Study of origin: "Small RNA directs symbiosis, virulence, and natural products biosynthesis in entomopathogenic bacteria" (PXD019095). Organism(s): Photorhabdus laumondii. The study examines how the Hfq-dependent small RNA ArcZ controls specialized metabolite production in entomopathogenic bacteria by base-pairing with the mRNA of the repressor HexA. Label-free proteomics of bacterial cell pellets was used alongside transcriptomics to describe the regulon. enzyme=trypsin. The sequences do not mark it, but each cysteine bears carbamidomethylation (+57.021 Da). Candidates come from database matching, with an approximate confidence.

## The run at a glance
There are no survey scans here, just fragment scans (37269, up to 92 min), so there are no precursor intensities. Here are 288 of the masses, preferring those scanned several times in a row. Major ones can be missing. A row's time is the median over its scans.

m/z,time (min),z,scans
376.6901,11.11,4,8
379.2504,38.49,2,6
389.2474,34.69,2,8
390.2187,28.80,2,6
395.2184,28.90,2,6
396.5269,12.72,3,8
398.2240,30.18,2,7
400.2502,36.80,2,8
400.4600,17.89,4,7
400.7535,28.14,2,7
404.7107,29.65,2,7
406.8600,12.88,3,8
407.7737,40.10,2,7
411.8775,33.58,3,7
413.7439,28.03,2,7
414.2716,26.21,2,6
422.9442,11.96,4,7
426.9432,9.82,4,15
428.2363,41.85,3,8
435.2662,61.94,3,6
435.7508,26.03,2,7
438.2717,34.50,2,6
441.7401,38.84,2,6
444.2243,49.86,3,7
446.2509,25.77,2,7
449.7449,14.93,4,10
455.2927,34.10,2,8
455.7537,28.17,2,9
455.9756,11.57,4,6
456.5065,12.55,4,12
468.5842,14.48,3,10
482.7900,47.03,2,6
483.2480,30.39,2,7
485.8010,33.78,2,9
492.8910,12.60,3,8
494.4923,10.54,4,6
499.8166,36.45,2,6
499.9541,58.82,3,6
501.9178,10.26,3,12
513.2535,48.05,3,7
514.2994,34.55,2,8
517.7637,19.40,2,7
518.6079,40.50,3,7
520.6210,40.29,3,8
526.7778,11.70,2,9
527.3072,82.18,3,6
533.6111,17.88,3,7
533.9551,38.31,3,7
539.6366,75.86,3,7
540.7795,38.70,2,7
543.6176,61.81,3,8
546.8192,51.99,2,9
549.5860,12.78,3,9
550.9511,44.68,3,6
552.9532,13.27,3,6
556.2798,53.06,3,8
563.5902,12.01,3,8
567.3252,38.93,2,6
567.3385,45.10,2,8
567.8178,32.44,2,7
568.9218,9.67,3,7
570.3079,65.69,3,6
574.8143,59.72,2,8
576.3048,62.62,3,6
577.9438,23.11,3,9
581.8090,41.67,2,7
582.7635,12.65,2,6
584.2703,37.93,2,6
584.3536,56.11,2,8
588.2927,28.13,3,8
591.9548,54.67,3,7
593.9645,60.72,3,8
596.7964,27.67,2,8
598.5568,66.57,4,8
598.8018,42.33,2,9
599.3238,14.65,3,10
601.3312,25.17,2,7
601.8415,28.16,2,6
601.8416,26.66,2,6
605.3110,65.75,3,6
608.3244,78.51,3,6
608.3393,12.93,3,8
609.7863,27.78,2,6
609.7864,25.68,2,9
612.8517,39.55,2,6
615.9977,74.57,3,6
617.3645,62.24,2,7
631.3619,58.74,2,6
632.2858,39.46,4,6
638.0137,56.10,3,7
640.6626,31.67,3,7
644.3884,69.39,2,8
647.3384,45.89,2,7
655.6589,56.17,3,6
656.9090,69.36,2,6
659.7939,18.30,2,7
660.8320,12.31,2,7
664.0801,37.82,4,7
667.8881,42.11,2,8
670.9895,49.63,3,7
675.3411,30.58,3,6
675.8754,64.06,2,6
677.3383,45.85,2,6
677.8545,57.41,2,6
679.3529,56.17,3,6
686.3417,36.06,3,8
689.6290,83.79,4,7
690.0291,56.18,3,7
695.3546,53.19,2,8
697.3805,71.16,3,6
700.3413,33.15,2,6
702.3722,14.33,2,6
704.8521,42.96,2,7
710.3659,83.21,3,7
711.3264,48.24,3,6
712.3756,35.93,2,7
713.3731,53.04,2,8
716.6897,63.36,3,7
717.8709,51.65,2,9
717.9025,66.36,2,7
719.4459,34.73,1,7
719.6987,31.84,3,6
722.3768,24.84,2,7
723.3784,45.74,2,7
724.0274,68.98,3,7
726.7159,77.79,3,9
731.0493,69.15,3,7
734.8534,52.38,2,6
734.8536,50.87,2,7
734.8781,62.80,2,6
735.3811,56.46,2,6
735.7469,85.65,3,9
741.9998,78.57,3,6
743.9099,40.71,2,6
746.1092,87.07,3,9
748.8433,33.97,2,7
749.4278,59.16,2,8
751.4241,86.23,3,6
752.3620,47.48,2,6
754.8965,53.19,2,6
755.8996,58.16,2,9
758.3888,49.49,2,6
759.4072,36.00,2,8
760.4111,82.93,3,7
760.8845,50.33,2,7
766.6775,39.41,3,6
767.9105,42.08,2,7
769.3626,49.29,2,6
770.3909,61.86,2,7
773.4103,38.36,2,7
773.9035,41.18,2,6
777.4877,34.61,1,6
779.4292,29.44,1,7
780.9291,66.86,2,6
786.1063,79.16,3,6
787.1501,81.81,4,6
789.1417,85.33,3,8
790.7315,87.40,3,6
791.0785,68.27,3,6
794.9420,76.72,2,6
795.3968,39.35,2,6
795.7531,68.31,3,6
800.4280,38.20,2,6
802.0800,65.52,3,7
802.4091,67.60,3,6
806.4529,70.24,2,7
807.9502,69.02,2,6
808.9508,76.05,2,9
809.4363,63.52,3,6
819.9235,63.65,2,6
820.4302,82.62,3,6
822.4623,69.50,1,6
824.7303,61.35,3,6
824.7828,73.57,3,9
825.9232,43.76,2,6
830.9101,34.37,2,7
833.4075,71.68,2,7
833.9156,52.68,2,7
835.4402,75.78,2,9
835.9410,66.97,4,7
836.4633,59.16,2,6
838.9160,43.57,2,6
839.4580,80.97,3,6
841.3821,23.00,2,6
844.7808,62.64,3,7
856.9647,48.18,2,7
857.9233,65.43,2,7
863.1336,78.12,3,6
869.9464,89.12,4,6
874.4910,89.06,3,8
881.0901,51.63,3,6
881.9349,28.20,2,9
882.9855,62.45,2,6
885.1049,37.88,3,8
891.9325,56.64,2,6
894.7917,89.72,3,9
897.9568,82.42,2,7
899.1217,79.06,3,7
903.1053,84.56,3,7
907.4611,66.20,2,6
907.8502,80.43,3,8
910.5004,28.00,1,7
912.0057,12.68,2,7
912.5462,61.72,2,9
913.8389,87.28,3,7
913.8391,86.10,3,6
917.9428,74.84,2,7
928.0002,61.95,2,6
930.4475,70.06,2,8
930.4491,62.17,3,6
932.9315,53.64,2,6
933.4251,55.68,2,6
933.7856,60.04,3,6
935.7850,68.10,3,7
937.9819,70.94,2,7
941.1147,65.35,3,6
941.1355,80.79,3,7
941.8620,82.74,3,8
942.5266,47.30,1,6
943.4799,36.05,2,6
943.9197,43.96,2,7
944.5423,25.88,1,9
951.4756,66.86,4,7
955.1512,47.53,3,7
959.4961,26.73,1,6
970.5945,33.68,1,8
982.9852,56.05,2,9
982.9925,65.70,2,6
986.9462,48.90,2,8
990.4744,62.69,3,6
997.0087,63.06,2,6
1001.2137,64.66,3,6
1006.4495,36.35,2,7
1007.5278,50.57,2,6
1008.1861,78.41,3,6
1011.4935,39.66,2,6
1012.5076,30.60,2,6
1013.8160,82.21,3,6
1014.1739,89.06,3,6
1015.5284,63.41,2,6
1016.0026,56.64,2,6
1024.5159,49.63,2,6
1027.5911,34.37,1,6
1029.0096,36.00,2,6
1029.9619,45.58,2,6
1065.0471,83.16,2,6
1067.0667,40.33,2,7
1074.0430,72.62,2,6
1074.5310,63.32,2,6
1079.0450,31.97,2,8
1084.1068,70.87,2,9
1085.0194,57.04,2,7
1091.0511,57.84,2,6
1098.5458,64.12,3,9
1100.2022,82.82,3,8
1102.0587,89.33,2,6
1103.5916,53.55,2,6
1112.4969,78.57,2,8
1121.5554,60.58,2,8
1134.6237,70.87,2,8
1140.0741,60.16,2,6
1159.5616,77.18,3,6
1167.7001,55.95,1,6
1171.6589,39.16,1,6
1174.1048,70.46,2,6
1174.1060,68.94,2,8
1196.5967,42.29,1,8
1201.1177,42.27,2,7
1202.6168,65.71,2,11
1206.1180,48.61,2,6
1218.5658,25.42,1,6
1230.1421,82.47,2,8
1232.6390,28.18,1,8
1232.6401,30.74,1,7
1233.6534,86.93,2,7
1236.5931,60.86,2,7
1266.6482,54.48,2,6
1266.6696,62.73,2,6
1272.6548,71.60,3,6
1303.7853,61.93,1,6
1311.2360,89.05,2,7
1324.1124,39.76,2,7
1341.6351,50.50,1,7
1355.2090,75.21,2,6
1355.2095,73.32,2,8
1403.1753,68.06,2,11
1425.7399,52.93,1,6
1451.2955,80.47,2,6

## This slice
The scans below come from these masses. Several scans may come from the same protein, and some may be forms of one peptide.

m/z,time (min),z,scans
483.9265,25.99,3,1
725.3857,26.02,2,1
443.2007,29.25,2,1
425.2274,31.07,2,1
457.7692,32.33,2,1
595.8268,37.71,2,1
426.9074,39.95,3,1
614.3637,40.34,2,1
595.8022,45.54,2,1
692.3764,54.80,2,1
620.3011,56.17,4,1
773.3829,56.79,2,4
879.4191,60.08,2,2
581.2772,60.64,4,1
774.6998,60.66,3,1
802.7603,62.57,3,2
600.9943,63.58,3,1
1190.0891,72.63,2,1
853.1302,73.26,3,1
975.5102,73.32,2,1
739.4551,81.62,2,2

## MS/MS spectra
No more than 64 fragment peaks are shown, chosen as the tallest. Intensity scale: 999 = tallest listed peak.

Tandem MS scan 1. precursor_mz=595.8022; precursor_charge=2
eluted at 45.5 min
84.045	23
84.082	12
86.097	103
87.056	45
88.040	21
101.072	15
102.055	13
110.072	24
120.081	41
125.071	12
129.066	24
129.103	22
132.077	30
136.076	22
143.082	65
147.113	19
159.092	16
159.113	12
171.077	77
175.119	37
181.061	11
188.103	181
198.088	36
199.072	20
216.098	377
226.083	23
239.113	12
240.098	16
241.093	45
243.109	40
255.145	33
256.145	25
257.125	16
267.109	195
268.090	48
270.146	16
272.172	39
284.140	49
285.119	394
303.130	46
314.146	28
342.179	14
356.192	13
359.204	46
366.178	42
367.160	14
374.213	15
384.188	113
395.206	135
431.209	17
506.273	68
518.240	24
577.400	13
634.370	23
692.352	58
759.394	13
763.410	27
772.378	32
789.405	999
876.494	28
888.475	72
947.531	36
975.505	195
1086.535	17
Assignments:
175.119	y1 +R
272.172	y2 +P
359.204	y3 +S
506.273	y4 +F
692.352	y5 +W
789.405	y6 +P
395.206	y6++
888.475	y7 +V
975.505	y8 +S
216.098	b2 +NT
303.130	b3 +S
255.145	y2-NH3
342.179	y3-NH3
772.378	y6-NH3
198.088	b2-H2O
199.072	b2-NH3
285.119	b3-H2O
384.188	b4-H2O
87.056	a1
188.103	a2
256.145	int PW-CO
284.140	int PW
431.209	int PWF
518.240	int PWFS
120.081	imm. F
159.092	imm. W
Candidate: NTSVPWFSPR (confident)

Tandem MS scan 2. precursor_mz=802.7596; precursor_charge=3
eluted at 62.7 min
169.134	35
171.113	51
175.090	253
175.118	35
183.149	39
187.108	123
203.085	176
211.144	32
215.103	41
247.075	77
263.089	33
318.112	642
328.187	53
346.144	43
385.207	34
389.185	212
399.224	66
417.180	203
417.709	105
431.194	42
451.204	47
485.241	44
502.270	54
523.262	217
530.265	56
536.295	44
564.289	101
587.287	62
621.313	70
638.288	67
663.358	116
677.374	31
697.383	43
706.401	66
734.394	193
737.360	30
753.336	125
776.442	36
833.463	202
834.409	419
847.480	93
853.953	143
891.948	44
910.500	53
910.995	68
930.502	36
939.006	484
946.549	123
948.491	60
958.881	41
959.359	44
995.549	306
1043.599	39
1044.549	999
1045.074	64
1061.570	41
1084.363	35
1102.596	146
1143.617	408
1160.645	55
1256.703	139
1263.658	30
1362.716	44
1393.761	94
Assignments:
175.118	y1 +R
523.262	y4 +ANY
638.288	y5 +D
737.360	y6 +V
834.409	y7 +P
417.709	y7++
1044.549	y9 +PL
1143.617	y10 +V
1256.703	y11 +I
1393.761	y12 +H
697.383	y12++
853.953	y15++ +GQQ
910.500	y16++ +I
939.006	y17++ +G
995.549	y18++ +L
1045.074	y19++ +V
1102.596	y20++ +D
203.085	b2 +AM
318.112	b3 +D
417.180	b4 +V
530.265	b5 +L
587.287	b6 +G
1263.658	b12
1362.716	b13 +V
175.090	a2
389.185	a4
502.270	a5
171.113	int LG
183.149	int PL-CO
187.108	int DV-CO
211.144	int PL
215.103	int DV
247.075	int MD
328.187	int DVL
346.144	int MDV
385.207	int DVLG
451.204	int GQQH
910.995	y16++ isotope
Candidate: AMDVLGIGQQHIVPLPVDANYR (confident)

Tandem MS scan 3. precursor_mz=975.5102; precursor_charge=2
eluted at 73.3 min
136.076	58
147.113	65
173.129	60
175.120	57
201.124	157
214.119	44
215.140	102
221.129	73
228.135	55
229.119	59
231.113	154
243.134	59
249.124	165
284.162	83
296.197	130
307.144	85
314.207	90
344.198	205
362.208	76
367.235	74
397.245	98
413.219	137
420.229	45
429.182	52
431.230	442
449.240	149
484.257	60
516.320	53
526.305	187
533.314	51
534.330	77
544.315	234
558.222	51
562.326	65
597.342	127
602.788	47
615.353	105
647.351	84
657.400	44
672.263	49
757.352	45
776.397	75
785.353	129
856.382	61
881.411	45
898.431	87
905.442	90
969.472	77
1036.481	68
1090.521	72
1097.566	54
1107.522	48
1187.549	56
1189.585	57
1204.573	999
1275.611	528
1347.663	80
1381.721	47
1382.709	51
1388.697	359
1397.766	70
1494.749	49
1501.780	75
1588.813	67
Assignments:
147.113	y1 +K
307.144	y2 +C
420.229	y3 +L
533.314	y4 +L
647.351	y5 +N
776.397	y6 +E
905.442	y7 +E
1036.481	y8 +M
1107.522	y9 +A
1204.573	y10 +P
602.788	y10++
1275.611	y11 +A
1388.697	y12 +I
1501.780	y13 +I
1588.813	y14 +S
249.124	b2 +FT
362.208	b3 +L
449.240	b4 +S
562.326	b5 +I
1187.549	y10-NH3
231.113	b2-H2O
344.198	b3-H2O
431.230	b4-H2O
544.315	b5-H2O
657.400	b6-H2O
221.129	a2
534.330	a5
173.129	int LS-CO
201.124	int LS
215.140	int TL
228.135	int NL
296.197	int LSI-H2O
314.207	int LSI
429.182	int PAME
558.222	int PAMEE
672.263	int PAMEEN
Candidate: FTLSIIAPAMEENLLCK (confident)

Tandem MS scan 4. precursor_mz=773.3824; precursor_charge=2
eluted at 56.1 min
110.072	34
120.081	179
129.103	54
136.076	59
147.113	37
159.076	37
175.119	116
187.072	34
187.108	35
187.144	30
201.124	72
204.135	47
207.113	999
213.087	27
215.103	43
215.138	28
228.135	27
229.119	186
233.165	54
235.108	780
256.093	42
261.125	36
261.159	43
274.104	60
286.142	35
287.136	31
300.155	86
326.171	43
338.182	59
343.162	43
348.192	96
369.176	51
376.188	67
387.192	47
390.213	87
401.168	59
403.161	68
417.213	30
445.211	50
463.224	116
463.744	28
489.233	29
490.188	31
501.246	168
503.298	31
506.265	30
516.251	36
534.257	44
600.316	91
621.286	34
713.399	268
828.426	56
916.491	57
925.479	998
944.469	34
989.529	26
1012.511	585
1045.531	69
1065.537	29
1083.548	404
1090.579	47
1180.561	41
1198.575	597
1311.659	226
Assignments:
175.119	y1 +R
338.182	y2 +Y
501.246	y3 +Y
600.316	y4 +V
713.399	y5 +L
828.426	y6 +D
925.479	y7 +P
1012.511	y8 +S
1083.548	y9 +A
1198.575	y10 +D
1311.659	y11 +L
235.108	b2 +SF
348.192	b3 +L
463.224	b4 +D
534.257	b5 +A
621.286	b6 +S
1065.537	y9-H2O
1180.561	y10-H2O
445.211	b4-H2O
516.251	b5-H2O
207.113	a2
506.265	a5
159.076	int AS
187.072	int DA
201.124	int LD-CO
213.087	int PD
229.119	int LD
233.165	int FL-CO
256.093	int DAS-H2O
261.159	int FL
274.104	int DAS
300.155	int LDA
326.171	int PDL
376.188	int FLD
387.192	int LDAS
120.081	imm. F
136.076	imm. Y
Candidate: SFLDASPDLVYYR (confident)

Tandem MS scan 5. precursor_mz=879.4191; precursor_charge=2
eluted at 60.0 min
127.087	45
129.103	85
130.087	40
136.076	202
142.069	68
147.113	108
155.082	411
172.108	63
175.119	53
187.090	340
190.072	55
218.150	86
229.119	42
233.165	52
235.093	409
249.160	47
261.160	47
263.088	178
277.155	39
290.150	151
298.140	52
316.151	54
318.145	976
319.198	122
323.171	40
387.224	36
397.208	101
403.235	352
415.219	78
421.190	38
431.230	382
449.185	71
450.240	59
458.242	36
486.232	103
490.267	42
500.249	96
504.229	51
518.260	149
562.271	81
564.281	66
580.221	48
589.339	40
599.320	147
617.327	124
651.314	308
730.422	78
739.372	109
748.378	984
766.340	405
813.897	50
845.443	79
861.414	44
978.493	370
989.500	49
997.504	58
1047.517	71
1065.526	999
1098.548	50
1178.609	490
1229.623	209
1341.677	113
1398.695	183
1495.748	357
Assignments:
147.113	y1 +K
218.150	y2 +A
319.198	y3 +T
450.240	y4 +M
564.281	y5 +N
651.314	y6 +S
766.340	y7 +D
978.493	y9 +VL
1065.526	y10 +S
1178.609	y11 +L
1341.677	y12 +Y
1398.695	y13 +G
1495.748	y14 +P
748.378	y14++
813.897	y15++ +M
263.088	b2 +MM
580.221	b5 +PGY
129.103	y1-H2O
130.087	y1-NH3
1047.517	y10-H2O
739.372	y14-H2O++
235.093	a2
127.087	int PG-CO
155.082	int PG
229.119	int LD
249.160	int YL-CO
277.155	int YL
298.140	int LDS-H2O
316.151	int LDS
318.145	int PGY
415.219	int SVLD
431.230	int PGYL
449.185	int MPGY
518.260	int PGYLS
617.327	int PGYLSV
136.076	imm. Y
Candidate: MMPGYLSVLDSNMTAK (confident)

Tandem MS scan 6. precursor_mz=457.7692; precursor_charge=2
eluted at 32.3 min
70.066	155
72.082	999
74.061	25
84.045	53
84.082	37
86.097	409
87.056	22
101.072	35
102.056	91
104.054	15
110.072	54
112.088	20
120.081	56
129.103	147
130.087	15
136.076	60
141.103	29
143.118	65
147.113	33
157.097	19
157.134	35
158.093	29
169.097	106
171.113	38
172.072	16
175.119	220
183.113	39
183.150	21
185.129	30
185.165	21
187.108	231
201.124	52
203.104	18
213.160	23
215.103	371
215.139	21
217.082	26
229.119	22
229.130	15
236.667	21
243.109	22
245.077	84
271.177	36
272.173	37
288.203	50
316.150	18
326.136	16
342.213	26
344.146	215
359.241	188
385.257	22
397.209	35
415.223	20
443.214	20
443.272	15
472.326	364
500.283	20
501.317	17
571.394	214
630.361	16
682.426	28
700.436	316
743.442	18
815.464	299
Assignments:
175.119	y1 +R
288.203	y2 +L
359.241	y3 +A
472.326	y4 +I
236.667	y4++
571.394	y5 +V
700.436	y6 +E
815.464	y7 +D
215.103	b2 +VD
344.146	b3 +E
443.214	b4 +V
158.093	y1-NH3
271.177	y2-NH3
342.213	y3-NH3
682.426	y6-H2O
326.136	b3-H2O
187.108	a2
316.150	a3
415.223	a4
157.134	int IA-CO
185.129	int IA
185.165	int VI-CO
201.124	int EV-CO
213.160	int VI
217.082	int DE-CO
229.119	int EV
245.077	int DE
72.082	imm. V
84.045	imm. E-H2O
86.097	imm. L/I
102.056	imm. E
112.088	imm. R-NH3
Candidate: VDEVIALR (confident)

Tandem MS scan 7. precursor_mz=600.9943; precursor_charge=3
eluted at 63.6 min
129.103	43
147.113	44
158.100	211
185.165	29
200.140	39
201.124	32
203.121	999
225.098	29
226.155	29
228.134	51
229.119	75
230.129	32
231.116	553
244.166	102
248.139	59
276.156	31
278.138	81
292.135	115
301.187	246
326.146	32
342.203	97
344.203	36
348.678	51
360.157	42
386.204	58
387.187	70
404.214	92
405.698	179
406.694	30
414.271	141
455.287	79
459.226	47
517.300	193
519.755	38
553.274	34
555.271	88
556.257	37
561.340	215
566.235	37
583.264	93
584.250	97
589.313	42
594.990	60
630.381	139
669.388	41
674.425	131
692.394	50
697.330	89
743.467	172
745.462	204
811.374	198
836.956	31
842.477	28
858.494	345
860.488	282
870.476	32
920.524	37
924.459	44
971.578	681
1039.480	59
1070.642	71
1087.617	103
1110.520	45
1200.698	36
Assignments:
147.113	y1 +K
244.166	y2 +P
301.187	y3 +G
414.271	y4 +L
561.340	y5 +F
674.425	y6 +L
745.462	y7 +A
860.488	y8 +D
1087.617	y10 +NI
1200.698	y11 +L
669.388	y12++ +H
836.956	y15++ +FTS
129.103	y1-H2O
226.155	y2-H2O
842.477	y8-H2O
360.157	b3-NH3
583.264	b5-H2O
584.250	b5-NH3
292.135	b5-H2O++
697.330	b6-NH3
348.678	b6-H2O++
811.374	b7-NH3
405.698	b7-H2O++
924.459	b8-NH3
1039.480	b9-NH3
519.755	b9-H2O++
1110.520	b10-NH3
555.271	b10-H2O++
248.139	a2
594.990	parent-H2O+++
326.146	int TSH
Candidate: QFTSHLNIDALFLGPK (confident)
Likely interfering peptide: MVLDLLLQEK (2+), giving b2 231.116, y2 276.156, b3 344.203, y3 404.214, b4 459.226, y4 517.300, y5 630.381, y6 743.467, y7 858.494, y8 971.578, y9 1070.642

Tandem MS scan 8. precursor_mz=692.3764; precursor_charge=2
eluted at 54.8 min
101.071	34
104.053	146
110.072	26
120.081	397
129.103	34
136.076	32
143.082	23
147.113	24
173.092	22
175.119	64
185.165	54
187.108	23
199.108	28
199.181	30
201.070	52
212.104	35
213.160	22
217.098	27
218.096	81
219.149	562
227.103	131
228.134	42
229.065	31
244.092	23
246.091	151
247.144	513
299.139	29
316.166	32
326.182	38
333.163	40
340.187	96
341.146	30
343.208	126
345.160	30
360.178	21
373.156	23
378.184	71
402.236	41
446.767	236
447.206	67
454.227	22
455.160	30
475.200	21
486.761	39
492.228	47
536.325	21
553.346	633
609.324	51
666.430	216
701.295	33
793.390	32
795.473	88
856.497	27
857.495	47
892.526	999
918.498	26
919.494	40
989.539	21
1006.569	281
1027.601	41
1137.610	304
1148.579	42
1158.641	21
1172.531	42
Assignments:
175.119	y1 +R
343.208	y3 +PA
553.346	y5 +PL
666.430	y6 +L
795.473	y7 +E
892.526	y8 +P
446.767	y8++
1006.569	y9 +N
1137.610	y10 +M
247.144	b2 +FV
378.184	b3 +M
492.228	b4 +N
326.182	y3-NH3
536.325	y5-NH3
989.539	y9-NH3
360.178	b3-H2O
475.200	b4-NH3
701.295	b6-NH3
219.149	a2
199.108	int PE-CO
212.104	int NP
218.096	int MN-CO
227.103	int PE
246.091	int MN
340.187	int PEL
341.146	int NPE
345.160	int VMN
454.227	int NPEL
104.053	imm. M
120.081	imm. F
Candidate: FVMNPELPLPAR (confident)

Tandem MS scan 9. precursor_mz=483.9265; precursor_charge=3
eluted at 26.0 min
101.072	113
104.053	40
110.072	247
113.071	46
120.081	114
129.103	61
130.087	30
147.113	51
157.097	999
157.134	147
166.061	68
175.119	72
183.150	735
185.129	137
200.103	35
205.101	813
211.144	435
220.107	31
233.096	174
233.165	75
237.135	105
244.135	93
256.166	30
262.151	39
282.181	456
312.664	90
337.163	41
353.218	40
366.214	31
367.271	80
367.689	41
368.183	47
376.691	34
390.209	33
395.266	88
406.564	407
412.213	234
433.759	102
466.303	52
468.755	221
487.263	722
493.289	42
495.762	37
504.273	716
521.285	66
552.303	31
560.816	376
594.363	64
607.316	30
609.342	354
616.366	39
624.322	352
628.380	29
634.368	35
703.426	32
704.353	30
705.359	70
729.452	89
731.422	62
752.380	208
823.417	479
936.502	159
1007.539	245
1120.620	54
Assignments:
175.119	y1 +R
262.151	y2 +S
390.209	y3 +Q
487.263	y4 +P
244.135	y4++
624.322	y5 +H
312.664	y5++
752.380	y6 +Q
376.691	y6++
823.417	y7 +A
412.213	y7++
936.502	y8 +I
468.755	y8++
1007.539	y9 +A
504.273	y9++
1120.620	y10 +L
560.816	y10++
609.342	y11++ +P
406.564	y11+++
233.096	b2 +TM
367.689	y6-H2O++
368.183	y6-NH3++
495.762	y9-NH3++
552.303	y10-NH3++
205.101	a2
157.134	int LA-CO
183.150	int PL-CO
185.129	int LA
200.103	int AQ
211.144	int PL
256.166	int AIA
282.181	int PLA
337.163	int AQH
395.266	int PLAI
466.303	int PLAIA
594.363	int PLAIAQ
101.072	imm. Q
104.053	imm. M
110.072	imm. H
Candidate: TMPLAIAQHPQSR (confident)

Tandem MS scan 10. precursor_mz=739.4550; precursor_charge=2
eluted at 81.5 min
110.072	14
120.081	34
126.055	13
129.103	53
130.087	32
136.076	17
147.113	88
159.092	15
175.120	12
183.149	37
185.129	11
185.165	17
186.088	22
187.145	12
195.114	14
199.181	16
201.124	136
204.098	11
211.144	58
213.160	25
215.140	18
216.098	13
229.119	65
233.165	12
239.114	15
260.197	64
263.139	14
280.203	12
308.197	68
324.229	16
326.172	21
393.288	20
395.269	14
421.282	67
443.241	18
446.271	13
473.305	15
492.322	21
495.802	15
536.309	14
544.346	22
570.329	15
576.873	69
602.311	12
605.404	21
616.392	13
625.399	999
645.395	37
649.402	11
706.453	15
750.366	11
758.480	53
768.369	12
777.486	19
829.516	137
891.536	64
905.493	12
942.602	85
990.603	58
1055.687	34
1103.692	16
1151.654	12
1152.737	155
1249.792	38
Assignments:
147.113	y1 +K
260.197	y2 +L
473.305	y4 +NV
544.346	y5 +A
645.395	y6 +T
758.480	y7 +L
829.516	y8 +A
942.602	y9 +I
1055.687	y10 +L
1152.737	y11 +P
576.873	y11++
1249.792	y12 +P
625.399	y12++
229.119	b2 +DL
326.172	b3 +P
536.309	b5 +PL
129.103	y1-H2O
130.087	y1-NH3
616.392	y12-H2O++
201.124	a2
183.149	int LP-CO
185.129	int IA
185.165	int VL-CO
186.088	int AN
187.145	int LT-CO
195.114	int PP
211.144	int LP
213.160	int VL
215.140	int LT
308.197	int LPP
324.229	int PLI
395.269	int PLIA
421.282	int LPPL
492.322	int PPLIA
605.404	int PPLIAL
Candidate: DLPPLIALTANVLK (confident)

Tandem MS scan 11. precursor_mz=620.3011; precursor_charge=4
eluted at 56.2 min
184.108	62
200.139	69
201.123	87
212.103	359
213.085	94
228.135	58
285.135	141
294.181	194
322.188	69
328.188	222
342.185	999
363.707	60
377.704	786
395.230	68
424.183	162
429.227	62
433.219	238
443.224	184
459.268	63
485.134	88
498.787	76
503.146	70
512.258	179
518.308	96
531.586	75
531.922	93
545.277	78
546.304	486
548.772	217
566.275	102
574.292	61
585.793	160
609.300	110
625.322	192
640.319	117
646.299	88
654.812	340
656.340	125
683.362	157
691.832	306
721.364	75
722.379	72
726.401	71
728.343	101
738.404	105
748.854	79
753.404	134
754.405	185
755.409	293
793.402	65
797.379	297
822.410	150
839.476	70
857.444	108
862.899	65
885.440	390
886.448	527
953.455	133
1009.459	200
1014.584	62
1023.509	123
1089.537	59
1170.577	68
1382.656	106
Assignments:
294.181	y2 +FK
395.230	y3 +T
656.340	y5 +NF
755.409	y6 +V
886.448	y7 +M
1023.509	y8 +H
512.258	y8++
1170.577	y9 +F
585.793	y9++
1382.656	y11 +PD
691.832	y11++
748.854	y12++ +N
797.379	y13++ +P
531.922	y13+++
862.899	y14++ +M
433.219	b3 +RFE
546.304	b4 +I
683.362	b5 +H
342.185	b5++
754.405	b6 +A
377.704	b6++
885.440	b7 +M
443.224	b7++
548.772	b9++ +PN
654.812	b11++ +PD
728.343	b12++ +F
531.586	b13+++ +H
646.299	b16+++ +MVN
518.308	a4
726.401	a6
857.444	a7
184.108	int PN-CO
212.103	int PN
213.085	int PD
285.135	int FH
322.188	int IHA
424.183	int PNPD
Candidate: RFEIHAMPNPDFHMVNFTFK (confident)

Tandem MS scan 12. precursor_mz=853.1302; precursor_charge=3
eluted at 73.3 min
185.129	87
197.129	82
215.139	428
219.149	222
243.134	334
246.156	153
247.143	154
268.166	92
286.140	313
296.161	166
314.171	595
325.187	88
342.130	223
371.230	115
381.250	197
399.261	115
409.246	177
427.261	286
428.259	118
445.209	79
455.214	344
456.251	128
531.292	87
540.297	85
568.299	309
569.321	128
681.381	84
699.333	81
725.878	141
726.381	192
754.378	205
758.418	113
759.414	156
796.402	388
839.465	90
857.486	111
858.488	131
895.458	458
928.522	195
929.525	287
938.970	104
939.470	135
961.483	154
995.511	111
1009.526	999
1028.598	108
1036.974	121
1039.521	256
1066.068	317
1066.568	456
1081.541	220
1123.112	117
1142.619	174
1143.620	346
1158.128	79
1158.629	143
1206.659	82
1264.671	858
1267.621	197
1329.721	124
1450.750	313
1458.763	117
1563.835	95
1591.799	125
Assignments:
1039.521	y8
1264.671	y10 +PK
1450.750	y11 +W
725.878	y11++
1563.835	y12 +I
1009.526	y16++
1066.068	y17++ +I
1158.128	y19++ +AI
243.134	b2 +EL
314.171	b3 +A
427.261	b4 +I
929.525	b16++
796.402	y6-NH3
296.161	b3-H2O
409.246	b4-H2O
1066.568	b18-NH3++
215.139	a2
399.261	a4
185.129	int LA
342.130	int PED
455.214	int IPED
568.299	int PEDII
754.378	int PEDIIW
428.259	b4 isotope
726.381	y11++ isotope
1158.629	y19++ isotope
Candidate: ELAIIPEDIIWPKPEIYQSFR (fairly confident)
Likely interfering peptide: FVESVDVAVNLGIDAR (2+), giving y2 246.156, b2 247.143, y5 531.292, y7 758.418, y8 857.486, y9 928.522, y11 1142.619, b14 1458.763

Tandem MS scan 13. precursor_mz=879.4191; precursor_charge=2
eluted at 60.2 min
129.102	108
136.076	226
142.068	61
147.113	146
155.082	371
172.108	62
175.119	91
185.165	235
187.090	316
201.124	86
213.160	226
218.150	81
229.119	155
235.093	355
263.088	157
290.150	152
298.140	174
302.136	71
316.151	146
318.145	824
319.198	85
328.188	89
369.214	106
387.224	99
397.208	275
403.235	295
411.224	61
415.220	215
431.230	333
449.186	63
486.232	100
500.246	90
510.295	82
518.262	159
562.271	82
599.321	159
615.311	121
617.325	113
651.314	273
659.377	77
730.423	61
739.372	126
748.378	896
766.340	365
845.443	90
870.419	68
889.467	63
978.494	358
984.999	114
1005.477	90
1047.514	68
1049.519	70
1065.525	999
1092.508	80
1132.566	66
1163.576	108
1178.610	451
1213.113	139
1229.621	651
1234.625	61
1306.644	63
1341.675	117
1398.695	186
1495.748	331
Same precursor as scan 5 and at about the same time. Shared peaks include scan 5's y7, y9, y10, y11, y12, y13, y14 and y14++.
Assignments:
147.113	y1 +K
218.150	y2 +A
319.198	y3 +T
651.314	y6 +SNM
766.340	y7 +D
978.494	y9 +VL
1065.525	y10 +S
1178.610	y11 +L
1341.675	y12 +Y
1398.695	y13 +G
1495.748	y14 +P
748.378	y14++
263.088	b2 +MM
129.102	y1-H2O
201.124	y2-NH3
1047.514	y10-H2O
739.372	y14-H2O++
235.093	a2
870.419	parent-H2O++
155.082	int PG
185.165	int VL-CO
213.160	int VL
229.119	int LD
298.140	int LDS-H2O
316.151	int LDS
318.145	int PGY
328.188	int VLD
415.220	int SVLD
431.230	int PGYL
449.186	int MPGY
518.262	int PGYLS
617.325	int PGYLSV
136.076	imm. Y
Candidate: MMPGYLSVLDSNMTAK (confident)

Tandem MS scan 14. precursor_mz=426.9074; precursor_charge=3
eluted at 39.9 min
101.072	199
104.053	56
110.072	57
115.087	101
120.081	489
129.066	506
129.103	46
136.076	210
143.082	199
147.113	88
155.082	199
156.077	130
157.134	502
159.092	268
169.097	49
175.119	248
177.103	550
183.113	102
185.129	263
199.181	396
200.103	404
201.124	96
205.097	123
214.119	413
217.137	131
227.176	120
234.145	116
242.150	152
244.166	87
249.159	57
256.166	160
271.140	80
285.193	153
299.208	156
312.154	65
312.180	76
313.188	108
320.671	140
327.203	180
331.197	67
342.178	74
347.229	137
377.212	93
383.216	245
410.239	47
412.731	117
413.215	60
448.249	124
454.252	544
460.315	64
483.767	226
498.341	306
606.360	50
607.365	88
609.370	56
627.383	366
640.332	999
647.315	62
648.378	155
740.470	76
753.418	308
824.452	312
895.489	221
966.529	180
Assignments:
175.119	y1 +R
312.180	y2 +H
383.216	y3 +A
454.252	y4 +A
640.332	y5 +W
320.671	y5++
753.418	y6 +I
377.212	y6++
824.452	y7 +A
412.731	y7++
895.489	y8 +A
448.249	y8++
966.529	y9 +A
483.767	y9++
129.066	b2 +AG
200.103	b3 +A
313.188	b4 +I
312.154	y5-NH3++
101.072	a2
285.193	a4
115.087	int AA-CO
143.082	int AA
157.134	int AI-CO
185.129	int AI
214.119	int AAA
242.150	int GAI
256.166	int AIA
327.203	int AIAA
110.072	imm. H
159.092	imm. W
Candidate: AGAIAAAIWAAHR (confident)

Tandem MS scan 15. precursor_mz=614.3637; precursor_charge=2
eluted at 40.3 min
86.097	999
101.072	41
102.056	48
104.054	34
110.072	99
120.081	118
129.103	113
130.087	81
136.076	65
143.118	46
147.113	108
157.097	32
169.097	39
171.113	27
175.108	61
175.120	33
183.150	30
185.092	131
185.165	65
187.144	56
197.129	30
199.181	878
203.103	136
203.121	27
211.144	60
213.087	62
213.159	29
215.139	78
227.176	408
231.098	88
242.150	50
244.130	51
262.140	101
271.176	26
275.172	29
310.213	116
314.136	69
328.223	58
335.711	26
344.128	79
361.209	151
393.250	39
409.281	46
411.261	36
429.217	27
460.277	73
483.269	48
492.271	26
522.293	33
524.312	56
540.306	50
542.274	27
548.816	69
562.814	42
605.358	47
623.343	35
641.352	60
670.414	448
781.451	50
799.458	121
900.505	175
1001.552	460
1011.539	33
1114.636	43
Assignments:
147.113	y1 +K
262.140	y2 +D
361.209	y3 +V
460.277	y4 +V
670.414	y6 +PL
335.711	y6++
799.458	y7 +E
900.505	y8 +T
1001.552	y9 +T
1114.636	y10 +L
227.176	b2 +LL
328.223	b3 +T
129.103	y1-H2O
130.087	y1-NH3
244.130	y2-H2O
781.451	y7-H2O
492.271	y9-H2O++
548.816	y10-H2O++
310.213	b3-H2O
411.261	b4-H2O
540.306	b5-H2O
199.181	a2
605.358	parent-H2O++
175.108	int TT-CO
183.150	int PL-CO
185.092	int TT-H2O
185.165	int LV-CO
187.144	int LT-CO
197.129	int LT-H2O
203.103	int TT
211.144	int PL
213.087	int TE-H2O
213.159	int LV
215.139	int LT
231.098	int TE
409.281	int PLVV
524.312	int PLVVD
86.097	imm. L/I
102.056	imm. E
Candidate: LLTTEPLVVDK (confident)

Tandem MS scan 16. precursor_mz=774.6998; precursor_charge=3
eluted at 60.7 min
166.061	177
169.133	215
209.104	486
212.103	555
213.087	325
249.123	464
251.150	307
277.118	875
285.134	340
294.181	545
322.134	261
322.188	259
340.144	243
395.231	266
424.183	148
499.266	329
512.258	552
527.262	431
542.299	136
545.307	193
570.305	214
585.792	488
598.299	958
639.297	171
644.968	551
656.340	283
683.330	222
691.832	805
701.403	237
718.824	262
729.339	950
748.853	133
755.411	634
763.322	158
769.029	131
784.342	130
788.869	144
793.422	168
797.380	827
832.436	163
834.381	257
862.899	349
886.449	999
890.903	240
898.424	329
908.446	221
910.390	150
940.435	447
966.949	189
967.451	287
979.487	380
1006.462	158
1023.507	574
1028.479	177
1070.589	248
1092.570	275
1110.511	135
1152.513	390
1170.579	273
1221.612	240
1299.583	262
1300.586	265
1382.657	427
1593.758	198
Against scan 11, the neutral mass is about 156.10 Da lighter. Shared peaks include scan 11's y8++, y9, y9++, y11, y11++, y12++, y13++ and y14++. Moved by the same mass: that scan's b3 to 277.118 (b2 here), b5 to 527.262 (b4 here), b6 to 598.299 (b5 here), b7 to 729.339 (b6 here).
Assignments:
294.181	y2 +FK
395.231	y3 +T
542.299	y4 +F
656.340	y5 +N
755.411	y6 +V
886.449	y7 +M
1023.507	y8 +H
512.258	y8++
1170.579	y9 +F
585.792	y9++
1382.657	y11 +PD
691.832	y11++
748.853	y12++ +N
1593.758	y13 +P
797.380	y13++
862.899	y14++ +M
898.424	y15++ +A
966.949	y16++ +H
644.968	y16+++
277.118	b2 +FE
527.262	b4 +IH
598.299	b5 +A
729.339	b6 +M
940.435	b8 +PN
1152.513	b10 +PD
1299.583	b11 +F
718.824	b12++ +H
784.342	b13++ +M
890.903	b15++ +VN
788.869	y13-NH3++
249.123	a2
499.266	a4
570.305	a5
769.029	parent-NH3+++
209.104	int HA
212.103	int PN
213.087	int PD
251.150	int IH
285.134	int FH
322.188	int IHA
340.144	int HAM
424.183	int PNPD
967.451	y16++ isotope
1300.586	b11 isotope
Candidate: FEIHAMPNPDFHMVNFTFK (confident)

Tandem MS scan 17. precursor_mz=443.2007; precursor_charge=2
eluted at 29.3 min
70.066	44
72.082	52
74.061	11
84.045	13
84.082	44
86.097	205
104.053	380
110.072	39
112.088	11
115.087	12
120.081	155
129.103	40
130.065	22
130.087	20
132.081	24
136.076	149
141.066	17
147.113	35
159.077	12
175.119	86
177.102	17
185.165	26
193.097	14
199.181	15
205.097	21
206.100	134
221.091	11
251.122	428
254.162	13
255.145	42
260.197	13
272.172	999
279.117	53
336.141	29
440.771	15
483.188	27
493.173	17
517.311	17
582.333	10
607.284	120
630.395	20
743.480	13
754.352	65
Assignments:
175.119	y1 +R
272.172	y2 +P
607.284	y5 +GYD
754.352	y6 +F
279.117	b2 +MF
336.141	b3 +G
254.162	y2-H2O
255.145	y2-NH3
251.122	a2
177.102	int FG-CO
193.097	int GY-CO
205.097	int FG
221.091	int GY
483.188	int FGYD
70.066	imm. P
104.053	imm. M
112.088	imm. R-NH3
120.081	imm. F
136.076	imm. Y
Candidate: MFGYDPR (confident)

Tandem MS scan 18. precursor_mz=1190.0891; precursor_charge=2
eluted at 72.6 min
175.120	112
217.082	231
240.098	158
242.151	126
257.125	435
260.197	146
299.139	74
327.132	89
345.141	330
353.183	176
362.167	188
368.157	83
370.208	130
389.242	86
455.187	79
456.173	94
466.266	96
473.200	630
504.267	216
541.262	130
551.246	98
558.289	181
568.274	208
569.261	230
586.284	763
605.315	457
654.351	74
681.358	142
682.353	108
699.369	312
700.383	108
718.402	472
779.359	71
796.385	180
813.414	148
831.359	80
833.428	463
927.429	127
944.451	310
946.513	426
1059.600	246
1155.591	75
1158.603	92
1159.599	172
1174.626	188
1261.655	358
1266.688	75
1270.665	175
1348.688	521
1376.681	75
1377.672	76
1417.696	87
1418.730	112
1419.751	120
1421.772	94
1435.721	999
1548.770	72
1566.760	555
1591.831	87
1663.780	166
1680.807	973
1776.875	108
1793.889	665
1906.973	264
Assignments:
260.197	y2 +LK
389.242	y3 +E
504.267	y4 +D
605.315	y5 +T
718.402	y6 +L
833.428	y7 +D
946.513	y8 +L
1059.600	y9 +I
1174.626	y10 +D
1261.655	y11 +S
1348.688	y12 +S
1435.721	y13 +S
1566.760	y14 +M
1680.807	y15 +N
1793.889	y16 +L
1906.973	y17 +L
217.082	b2 +SE
345.141	b3 +Q
473.200	b4 +Q
586.284	b5 +L
699.369	b6 +L
813.414	b7 +N
944.451	b8 +M
700.383	y6-H2O
1663.780	y15-NH3
1776.875	y16-NH3
327.132	b3-H2O
455.187	b4-H2O
456.173	b4-NH3
568.274	b5-H2O
569.261	b5-NH3
681.358	b6-H2O
796.385	b7-NH3
927.429	b8-NH3
558.289	a5
242.151	int QL
257.125	int QQ
370.208	int QQL
682.353	b6-H2O isotope
Candidate: SEQQLLNMSSSDILDLTDELK (confident)

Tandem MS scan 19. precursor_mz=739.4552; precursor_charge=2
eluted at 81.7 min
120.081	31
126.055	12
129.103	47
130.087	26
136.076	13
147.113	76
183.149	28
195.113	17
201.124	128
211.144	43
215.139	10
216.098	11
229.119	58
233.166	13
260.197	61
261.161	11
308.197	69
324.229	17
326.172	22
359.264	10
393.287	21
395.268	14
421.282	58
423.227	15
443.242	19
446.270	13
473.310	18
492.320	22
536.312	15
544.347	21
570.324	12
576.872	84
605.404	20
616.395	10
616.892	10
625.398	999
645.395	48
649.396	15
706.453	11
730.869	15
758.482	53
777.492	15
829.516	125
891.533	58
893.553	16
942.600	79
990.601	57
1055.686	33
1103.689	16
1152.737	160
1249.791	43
Same precursor as scan 10 and at about the same time. The peaks in common include scan 10's y7, y8, y9, y10, y11, y11++, y12 and y12++.
Assignments:
147.113	y1 +K
260.197	y2 +L
359.264	y3 +V
473.310	y4 +N
544.347	y5 +A
645.395	y6 +T
758.482	y7 +L
829.516	y8 +A
942.600	y9 +I
1055.686	y10 +L
1152.737	y11 +P
576.872	y11++
1249.791	y12 +P
625.398	y12++
229.119	b2 +DL
326.172	b3 +P
423.227	b4 +P
536.312	b5 +L
649.396	b6 +I
129.103	y1-H2O
130.087	y1-NH3
616.395	y12-H2O++
201.124	a2
183.149	int LP-CO
195.113	int PP
211.144	int LP
215.139	int LT
308.197	int LPP
324.229	int PLI
395.268	int PLIA
421.282	int LPPL
492.320	int PPLIA
605.404	int PPLIAL
616.892	y12-H2O++ isotope
Candidate: DLPPLIALTANVLK (confident)

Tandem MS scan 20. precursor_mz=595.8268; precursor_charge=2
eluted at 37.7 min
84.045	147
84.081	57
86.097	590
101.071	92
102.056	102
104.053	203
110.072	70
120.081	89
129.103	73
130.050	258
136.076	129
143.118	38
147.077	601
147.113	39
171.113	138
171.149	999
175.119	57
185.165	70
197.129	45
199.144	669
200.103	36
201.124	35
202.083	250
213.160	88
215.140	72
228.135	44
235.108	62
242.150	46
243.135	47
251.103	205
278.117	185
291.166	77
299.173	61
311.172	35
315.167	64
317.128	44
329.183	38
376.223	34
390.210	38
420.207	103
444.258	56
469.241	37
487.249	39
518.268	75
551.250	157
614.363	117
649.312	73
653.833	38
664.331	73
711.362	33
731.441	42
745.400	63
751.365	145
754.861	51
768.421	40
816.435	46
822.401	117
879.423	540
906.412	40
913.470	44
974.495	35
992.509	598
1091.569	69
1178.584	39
Assignments:
147.113	y1 +K
291.166	y3 +GS
420.207	y4 +E
551.250	y5 +M
664.331	y6 +I
751.365	y7 +S
822.401	y8 +A
879.423	y9 +G
992.509	y10 +L
1091.569	y11 +V
199.144	b2 +VV
129.103	y1-H2O
974.495	y10-H2O
171.149	a2
143.118	int LG-CO
171.113	int LG
185.165	int VL-CO
201.124	int SI
213.160	int VL
242.150	int LGA
329.183	int LGAS
84.045	imm. E-H2O
84.081	imm. K-NH3
86.097	imm. L/I
102.056	imm. E
104.053	imm. M
Candidate: VVLGASIMEGSK (confident)

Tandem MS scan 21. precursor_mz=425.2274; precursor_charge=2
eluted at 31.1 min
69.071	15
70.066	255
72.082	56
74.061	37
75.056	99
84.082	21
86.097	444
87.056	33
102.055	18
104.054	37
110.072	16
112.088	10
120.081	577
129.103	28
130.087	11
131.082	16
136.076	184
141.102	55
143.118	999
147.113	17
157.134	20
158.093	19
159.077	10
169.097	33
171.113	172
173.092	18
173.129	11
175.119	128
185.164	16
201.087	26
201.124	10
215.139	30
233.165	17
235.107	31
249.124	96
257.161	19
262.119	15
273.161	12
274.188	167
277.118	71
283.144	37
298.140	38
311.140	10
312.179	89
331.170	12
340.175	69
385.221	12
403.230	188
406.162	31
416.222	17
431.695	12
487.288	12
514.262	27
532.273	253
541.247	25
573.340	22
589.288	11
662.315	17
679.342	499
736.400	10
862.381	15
Assignments:
175.119	y1 +R
274.188	y2 +V
403.230	y3 +E
532.273	y4 +E
679.342	y5 +F
340.175	y5++
171.113	b2 +GI
158.093	y1-NH3
257.161	y2-NH3
385.221	y3-H2O
514.262	y4-H2O
662.315	y5-NH3
331.170	y5-H2O++
143.118	a2
416.222	parent-H2O++
249.124	int FE-CO
277.118	int FE
406.162	int FEE
72.082	imm. V
86.097	imm. L/I
102.055	imm. E
112.088	imm. R-NH3
120.081	imm. F
Candidate: GIFEEVR (confident)

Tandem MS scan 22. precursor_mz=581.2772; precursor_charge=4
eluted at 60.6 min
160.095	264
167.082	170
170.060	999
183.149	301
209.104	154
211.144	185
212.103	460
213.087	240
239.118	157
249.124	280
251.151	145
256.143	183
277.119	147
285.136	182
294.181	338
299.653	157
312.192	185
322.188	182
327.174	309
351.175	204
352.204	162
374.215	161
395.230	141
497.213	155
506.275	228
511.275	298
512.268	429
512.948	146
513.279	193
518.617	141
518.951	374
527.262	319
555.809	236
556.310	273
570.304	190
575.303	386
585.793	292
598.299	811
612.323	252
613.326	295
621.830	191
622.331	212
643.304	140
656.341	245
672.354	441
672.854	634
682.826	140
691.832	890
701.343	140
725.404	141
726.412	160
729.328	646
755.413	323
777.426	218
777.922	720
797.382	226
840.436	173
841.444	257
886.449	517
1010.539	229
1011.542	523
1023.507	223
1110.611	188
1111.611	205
Same neutral mass as scan 16, at another charge and at about the same time. Recurring here: scan 16's y3, y5, y6, y7, y8, y9++, y11++ and y13++.
Assignments:
294.181	y2 +FK
395.230	y3 +T
656.341	y5 +NF
755.413	y6 +V
886.449	y7 +M
1023.507	y8 +H
585.793	y9++ +F
643.304	y10++ +D
691.832	y11++ +P
797.382	y13++ +PN
277.119	b2 +FE
527.262	b4 +IH
598.299	b5 +A
299.653	b5++
682.826	y11-H2O++
249.124	a2
570.304	a5
322.188	int IHA
497.213	int PDFH
Candidate: FEIHAMPNPDFHMVNFTFK (confident)
Likely interfering peptide: WPLTMVGLDLTHQAR (3+), giving y3 374.215, y4 511.275, y5 612.323, y6 725.404, y7 840.436, y9 1010.539

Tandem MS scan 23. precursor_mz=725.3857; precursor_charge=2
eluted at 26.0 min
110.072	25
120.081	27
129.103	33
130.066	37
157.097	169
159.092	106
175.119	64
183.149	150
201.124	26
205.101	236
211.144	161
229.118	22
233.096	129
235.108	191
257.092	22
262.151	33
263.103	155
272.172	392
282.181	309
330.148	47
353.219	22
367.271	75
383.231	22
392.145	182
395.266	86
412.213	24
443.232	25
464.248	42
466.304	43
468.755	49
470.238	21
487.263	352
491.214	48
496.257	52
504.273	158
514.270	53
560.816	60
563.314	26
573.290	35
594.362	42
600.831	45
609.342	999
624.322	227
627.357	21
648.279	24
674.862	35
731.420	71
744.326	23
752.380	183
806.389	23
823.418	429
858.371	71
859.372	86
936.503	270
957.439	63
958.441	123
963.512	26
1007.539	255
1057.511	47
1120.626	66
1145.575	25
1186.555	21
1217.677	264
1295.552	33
The same neutral mass as scan 9, in a different charge state and at about the same time. Shared peaks include that scan's y7++, y8, y8++, y9, y9++, y10, y10++ and y11++.
Assignments:
175.119	y1 +R
262.151	y2 +S
487.263	y4 +PQ
624.322	y5 +H
752.380	y6 +Q
823.418	y7 +A
412.213	y7++
936.503	y8 +I
468.755	y8++
1007.539	y9 +A
504.273	y9++
1120.626	y10 +L
560.816	y10++
1217.677	y11 +P
609.342	y11++
674.862	y12++ +M
233.096	b2 +TM
330.148	b3 +P
443.232	b4 +L
514.270	b5 +A
627.357	b6 +I
963.512	b9 +AQH
470.238	y4-NH3
806.389	y7-NH3
600.831	y11-NH3++
496.257	b5-H2O
205.101	a2
183.149	int PL-CO
211.144	int PL
282.181	int PLA
395.266	int PLAI
466.304	int PLAIA
594.362	int PLAIAQ
110.072	imm. H
Candidate: TMPLAIAQHPQSR (confident)

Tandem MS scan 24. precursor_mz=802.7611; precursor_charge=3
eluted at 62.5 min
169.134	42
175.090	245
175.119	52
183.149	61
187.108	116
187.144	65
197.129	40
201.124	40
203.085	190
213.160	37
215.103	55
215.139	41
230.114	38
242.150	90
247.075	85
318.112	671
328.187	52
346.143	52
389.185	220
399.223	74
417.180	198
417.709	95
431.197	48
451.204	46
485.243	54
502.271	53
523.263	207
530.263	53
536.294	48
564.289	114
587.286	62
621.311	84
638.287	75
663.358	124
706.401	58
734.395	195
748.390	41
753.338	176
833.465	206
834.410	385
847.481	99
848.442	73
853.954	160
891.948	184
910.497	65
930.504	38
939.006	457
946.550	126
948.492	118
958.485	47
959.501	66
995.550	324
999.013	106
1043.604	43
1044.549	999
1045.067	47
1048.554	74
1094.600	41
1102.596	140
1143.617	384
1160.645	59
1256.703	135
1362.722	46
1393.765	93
The same precursor as scan 2 and at about the same time. The peaks in common include that scan's y10, y11, y12, y15++, y16++, y17++, y18++ and y20++.
Assignments:
175.119	y1 +R
523.263	y4 +ANY
638.287	y5 +D
834.410	y7 +PV
417.709	y7++
1044.549	y9 +PL
1143.617	y10 +V
1256.703	y11 +I
1393.765	y12 +H
853.954	y15++ +GQQ
910.497	y16++ +I
939.006	y17++ +G
995.550	y18++ +L
1102.596	y20++ +DV
203.085	b2 +AM
318.112	b3 +D
417.180	b4 +V
530.263	b5 +L
587.286	b6 +G
1362.722	b13
175.090	a2
389.185	a4
502.271	a5
169.134	int VP-CO
187.108	int DV-CO
197.129	int VP
213.160	int VL
215.103	int DV
247.075	int MD
328.187	int DVL
346.143	int MDV
451.204	int GQQH
Candidate: AMDVLGIGQQHIVPLPVDANYR (confident)

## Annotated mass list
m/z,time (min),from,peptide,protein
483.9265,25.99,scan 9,TMPLAIAQHPQSR,Tyrosine decarboxylase (A0A6L9JNR2)
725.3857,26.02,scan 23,TMPLAIAQHPQSR,Tyrosine decarboxylase (A0A6L9JNR2)
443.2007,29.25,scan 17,MFGYDPR,Tyrosine decarboxylase (A0A6L9JNR2)
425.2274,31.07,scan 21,GIFEEVR,Tyrosine decarboxylase (A0A6L9JNR2)
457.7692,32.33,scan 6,VDEVIALR,Tyrosine decarboxylase (A0A6L9JNR2)
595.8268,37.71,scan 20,VVLGASIMEGSK,Tyrosine decarboxylase (A0A6L9JNR2)
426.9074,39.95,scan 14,AGAIAAAIWAAHR,Tyrosine decarboxylase (A0A6L9JNR2)
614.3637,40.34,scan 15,LLTTEPLVVDK,Tyrosine decarboxylase (A0A6L9JNR2)
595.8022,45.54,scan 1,NTSVPWFSPR,Tyrosine decarboxylase (A0A6L9JNR2)
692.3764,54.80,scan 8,FVMNPELPLPAR,arcB
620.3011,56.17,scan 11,RFEIHAMPNPDFHMVNFTFK,Tyrosine decarboxylase (A0A6L9JNR2)
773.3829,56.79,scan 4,SFLDASPDLVYYR,arcB
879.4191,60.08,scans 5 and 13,MMPGYLSVLDSNMTAK,arcB
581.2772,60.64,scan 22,FEIHAMPNPDFHMVNFTFK,Tyrosine decarboxylase (A0A6L9JNR2)
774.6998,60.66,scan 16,FEIHAMPNPDFHMVNFTFK,Tyrosine decarboxylase (A0A6L9JNR2)
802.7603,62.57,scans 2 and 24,AMDVLGIGQQHIVPLPVDANYR,Tyrosine decarboxylase (A0A6L9JNR2)
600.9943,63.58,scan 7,QFTSHLNIDALFLGPK,Tyrosine decarboxylase (A0A6L9JNR2)
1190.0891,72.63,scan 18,SEQQLLNMSSSDILDLTDELK,Tyrosine decarboxylase (A0A6L9JNR2)
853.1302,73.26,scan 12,ELAIIPEDIIWPKPEIYQSFR,Tyrosine decarboxylase (A0A6L9JNR2)
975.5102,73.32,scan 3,FTLSIIAPAMEENLLCK,arcB
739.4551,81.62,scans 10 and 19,DLPPLIALTANVLK,arcB

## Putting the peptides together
- Scans 1, 2, 6, 7, 9, 11, 12, 14, 15, 16, 17, 18, 20, 21, 22, 23 and 24: 14 peptides of Tyrosine decarboxylase (GPY51_04010, A0A6L9JNR2). These scans cover residues 4-19, 82-91, 141-147, 173-185, 192-212, 215-221, 251-272, 310-317, 363-383, 442-466, 493-503 and 505-524 of its 639 residues.
- Scans 3, 4, 5, 8, 10, 13 and 19: 5 peptides of Aerobic respiration control sensor protein (arcB, A0A6L9JHY7). These scans cover residues 159-171, 380-391, 499-515, 599-612 and 695-710 of its 781 residues.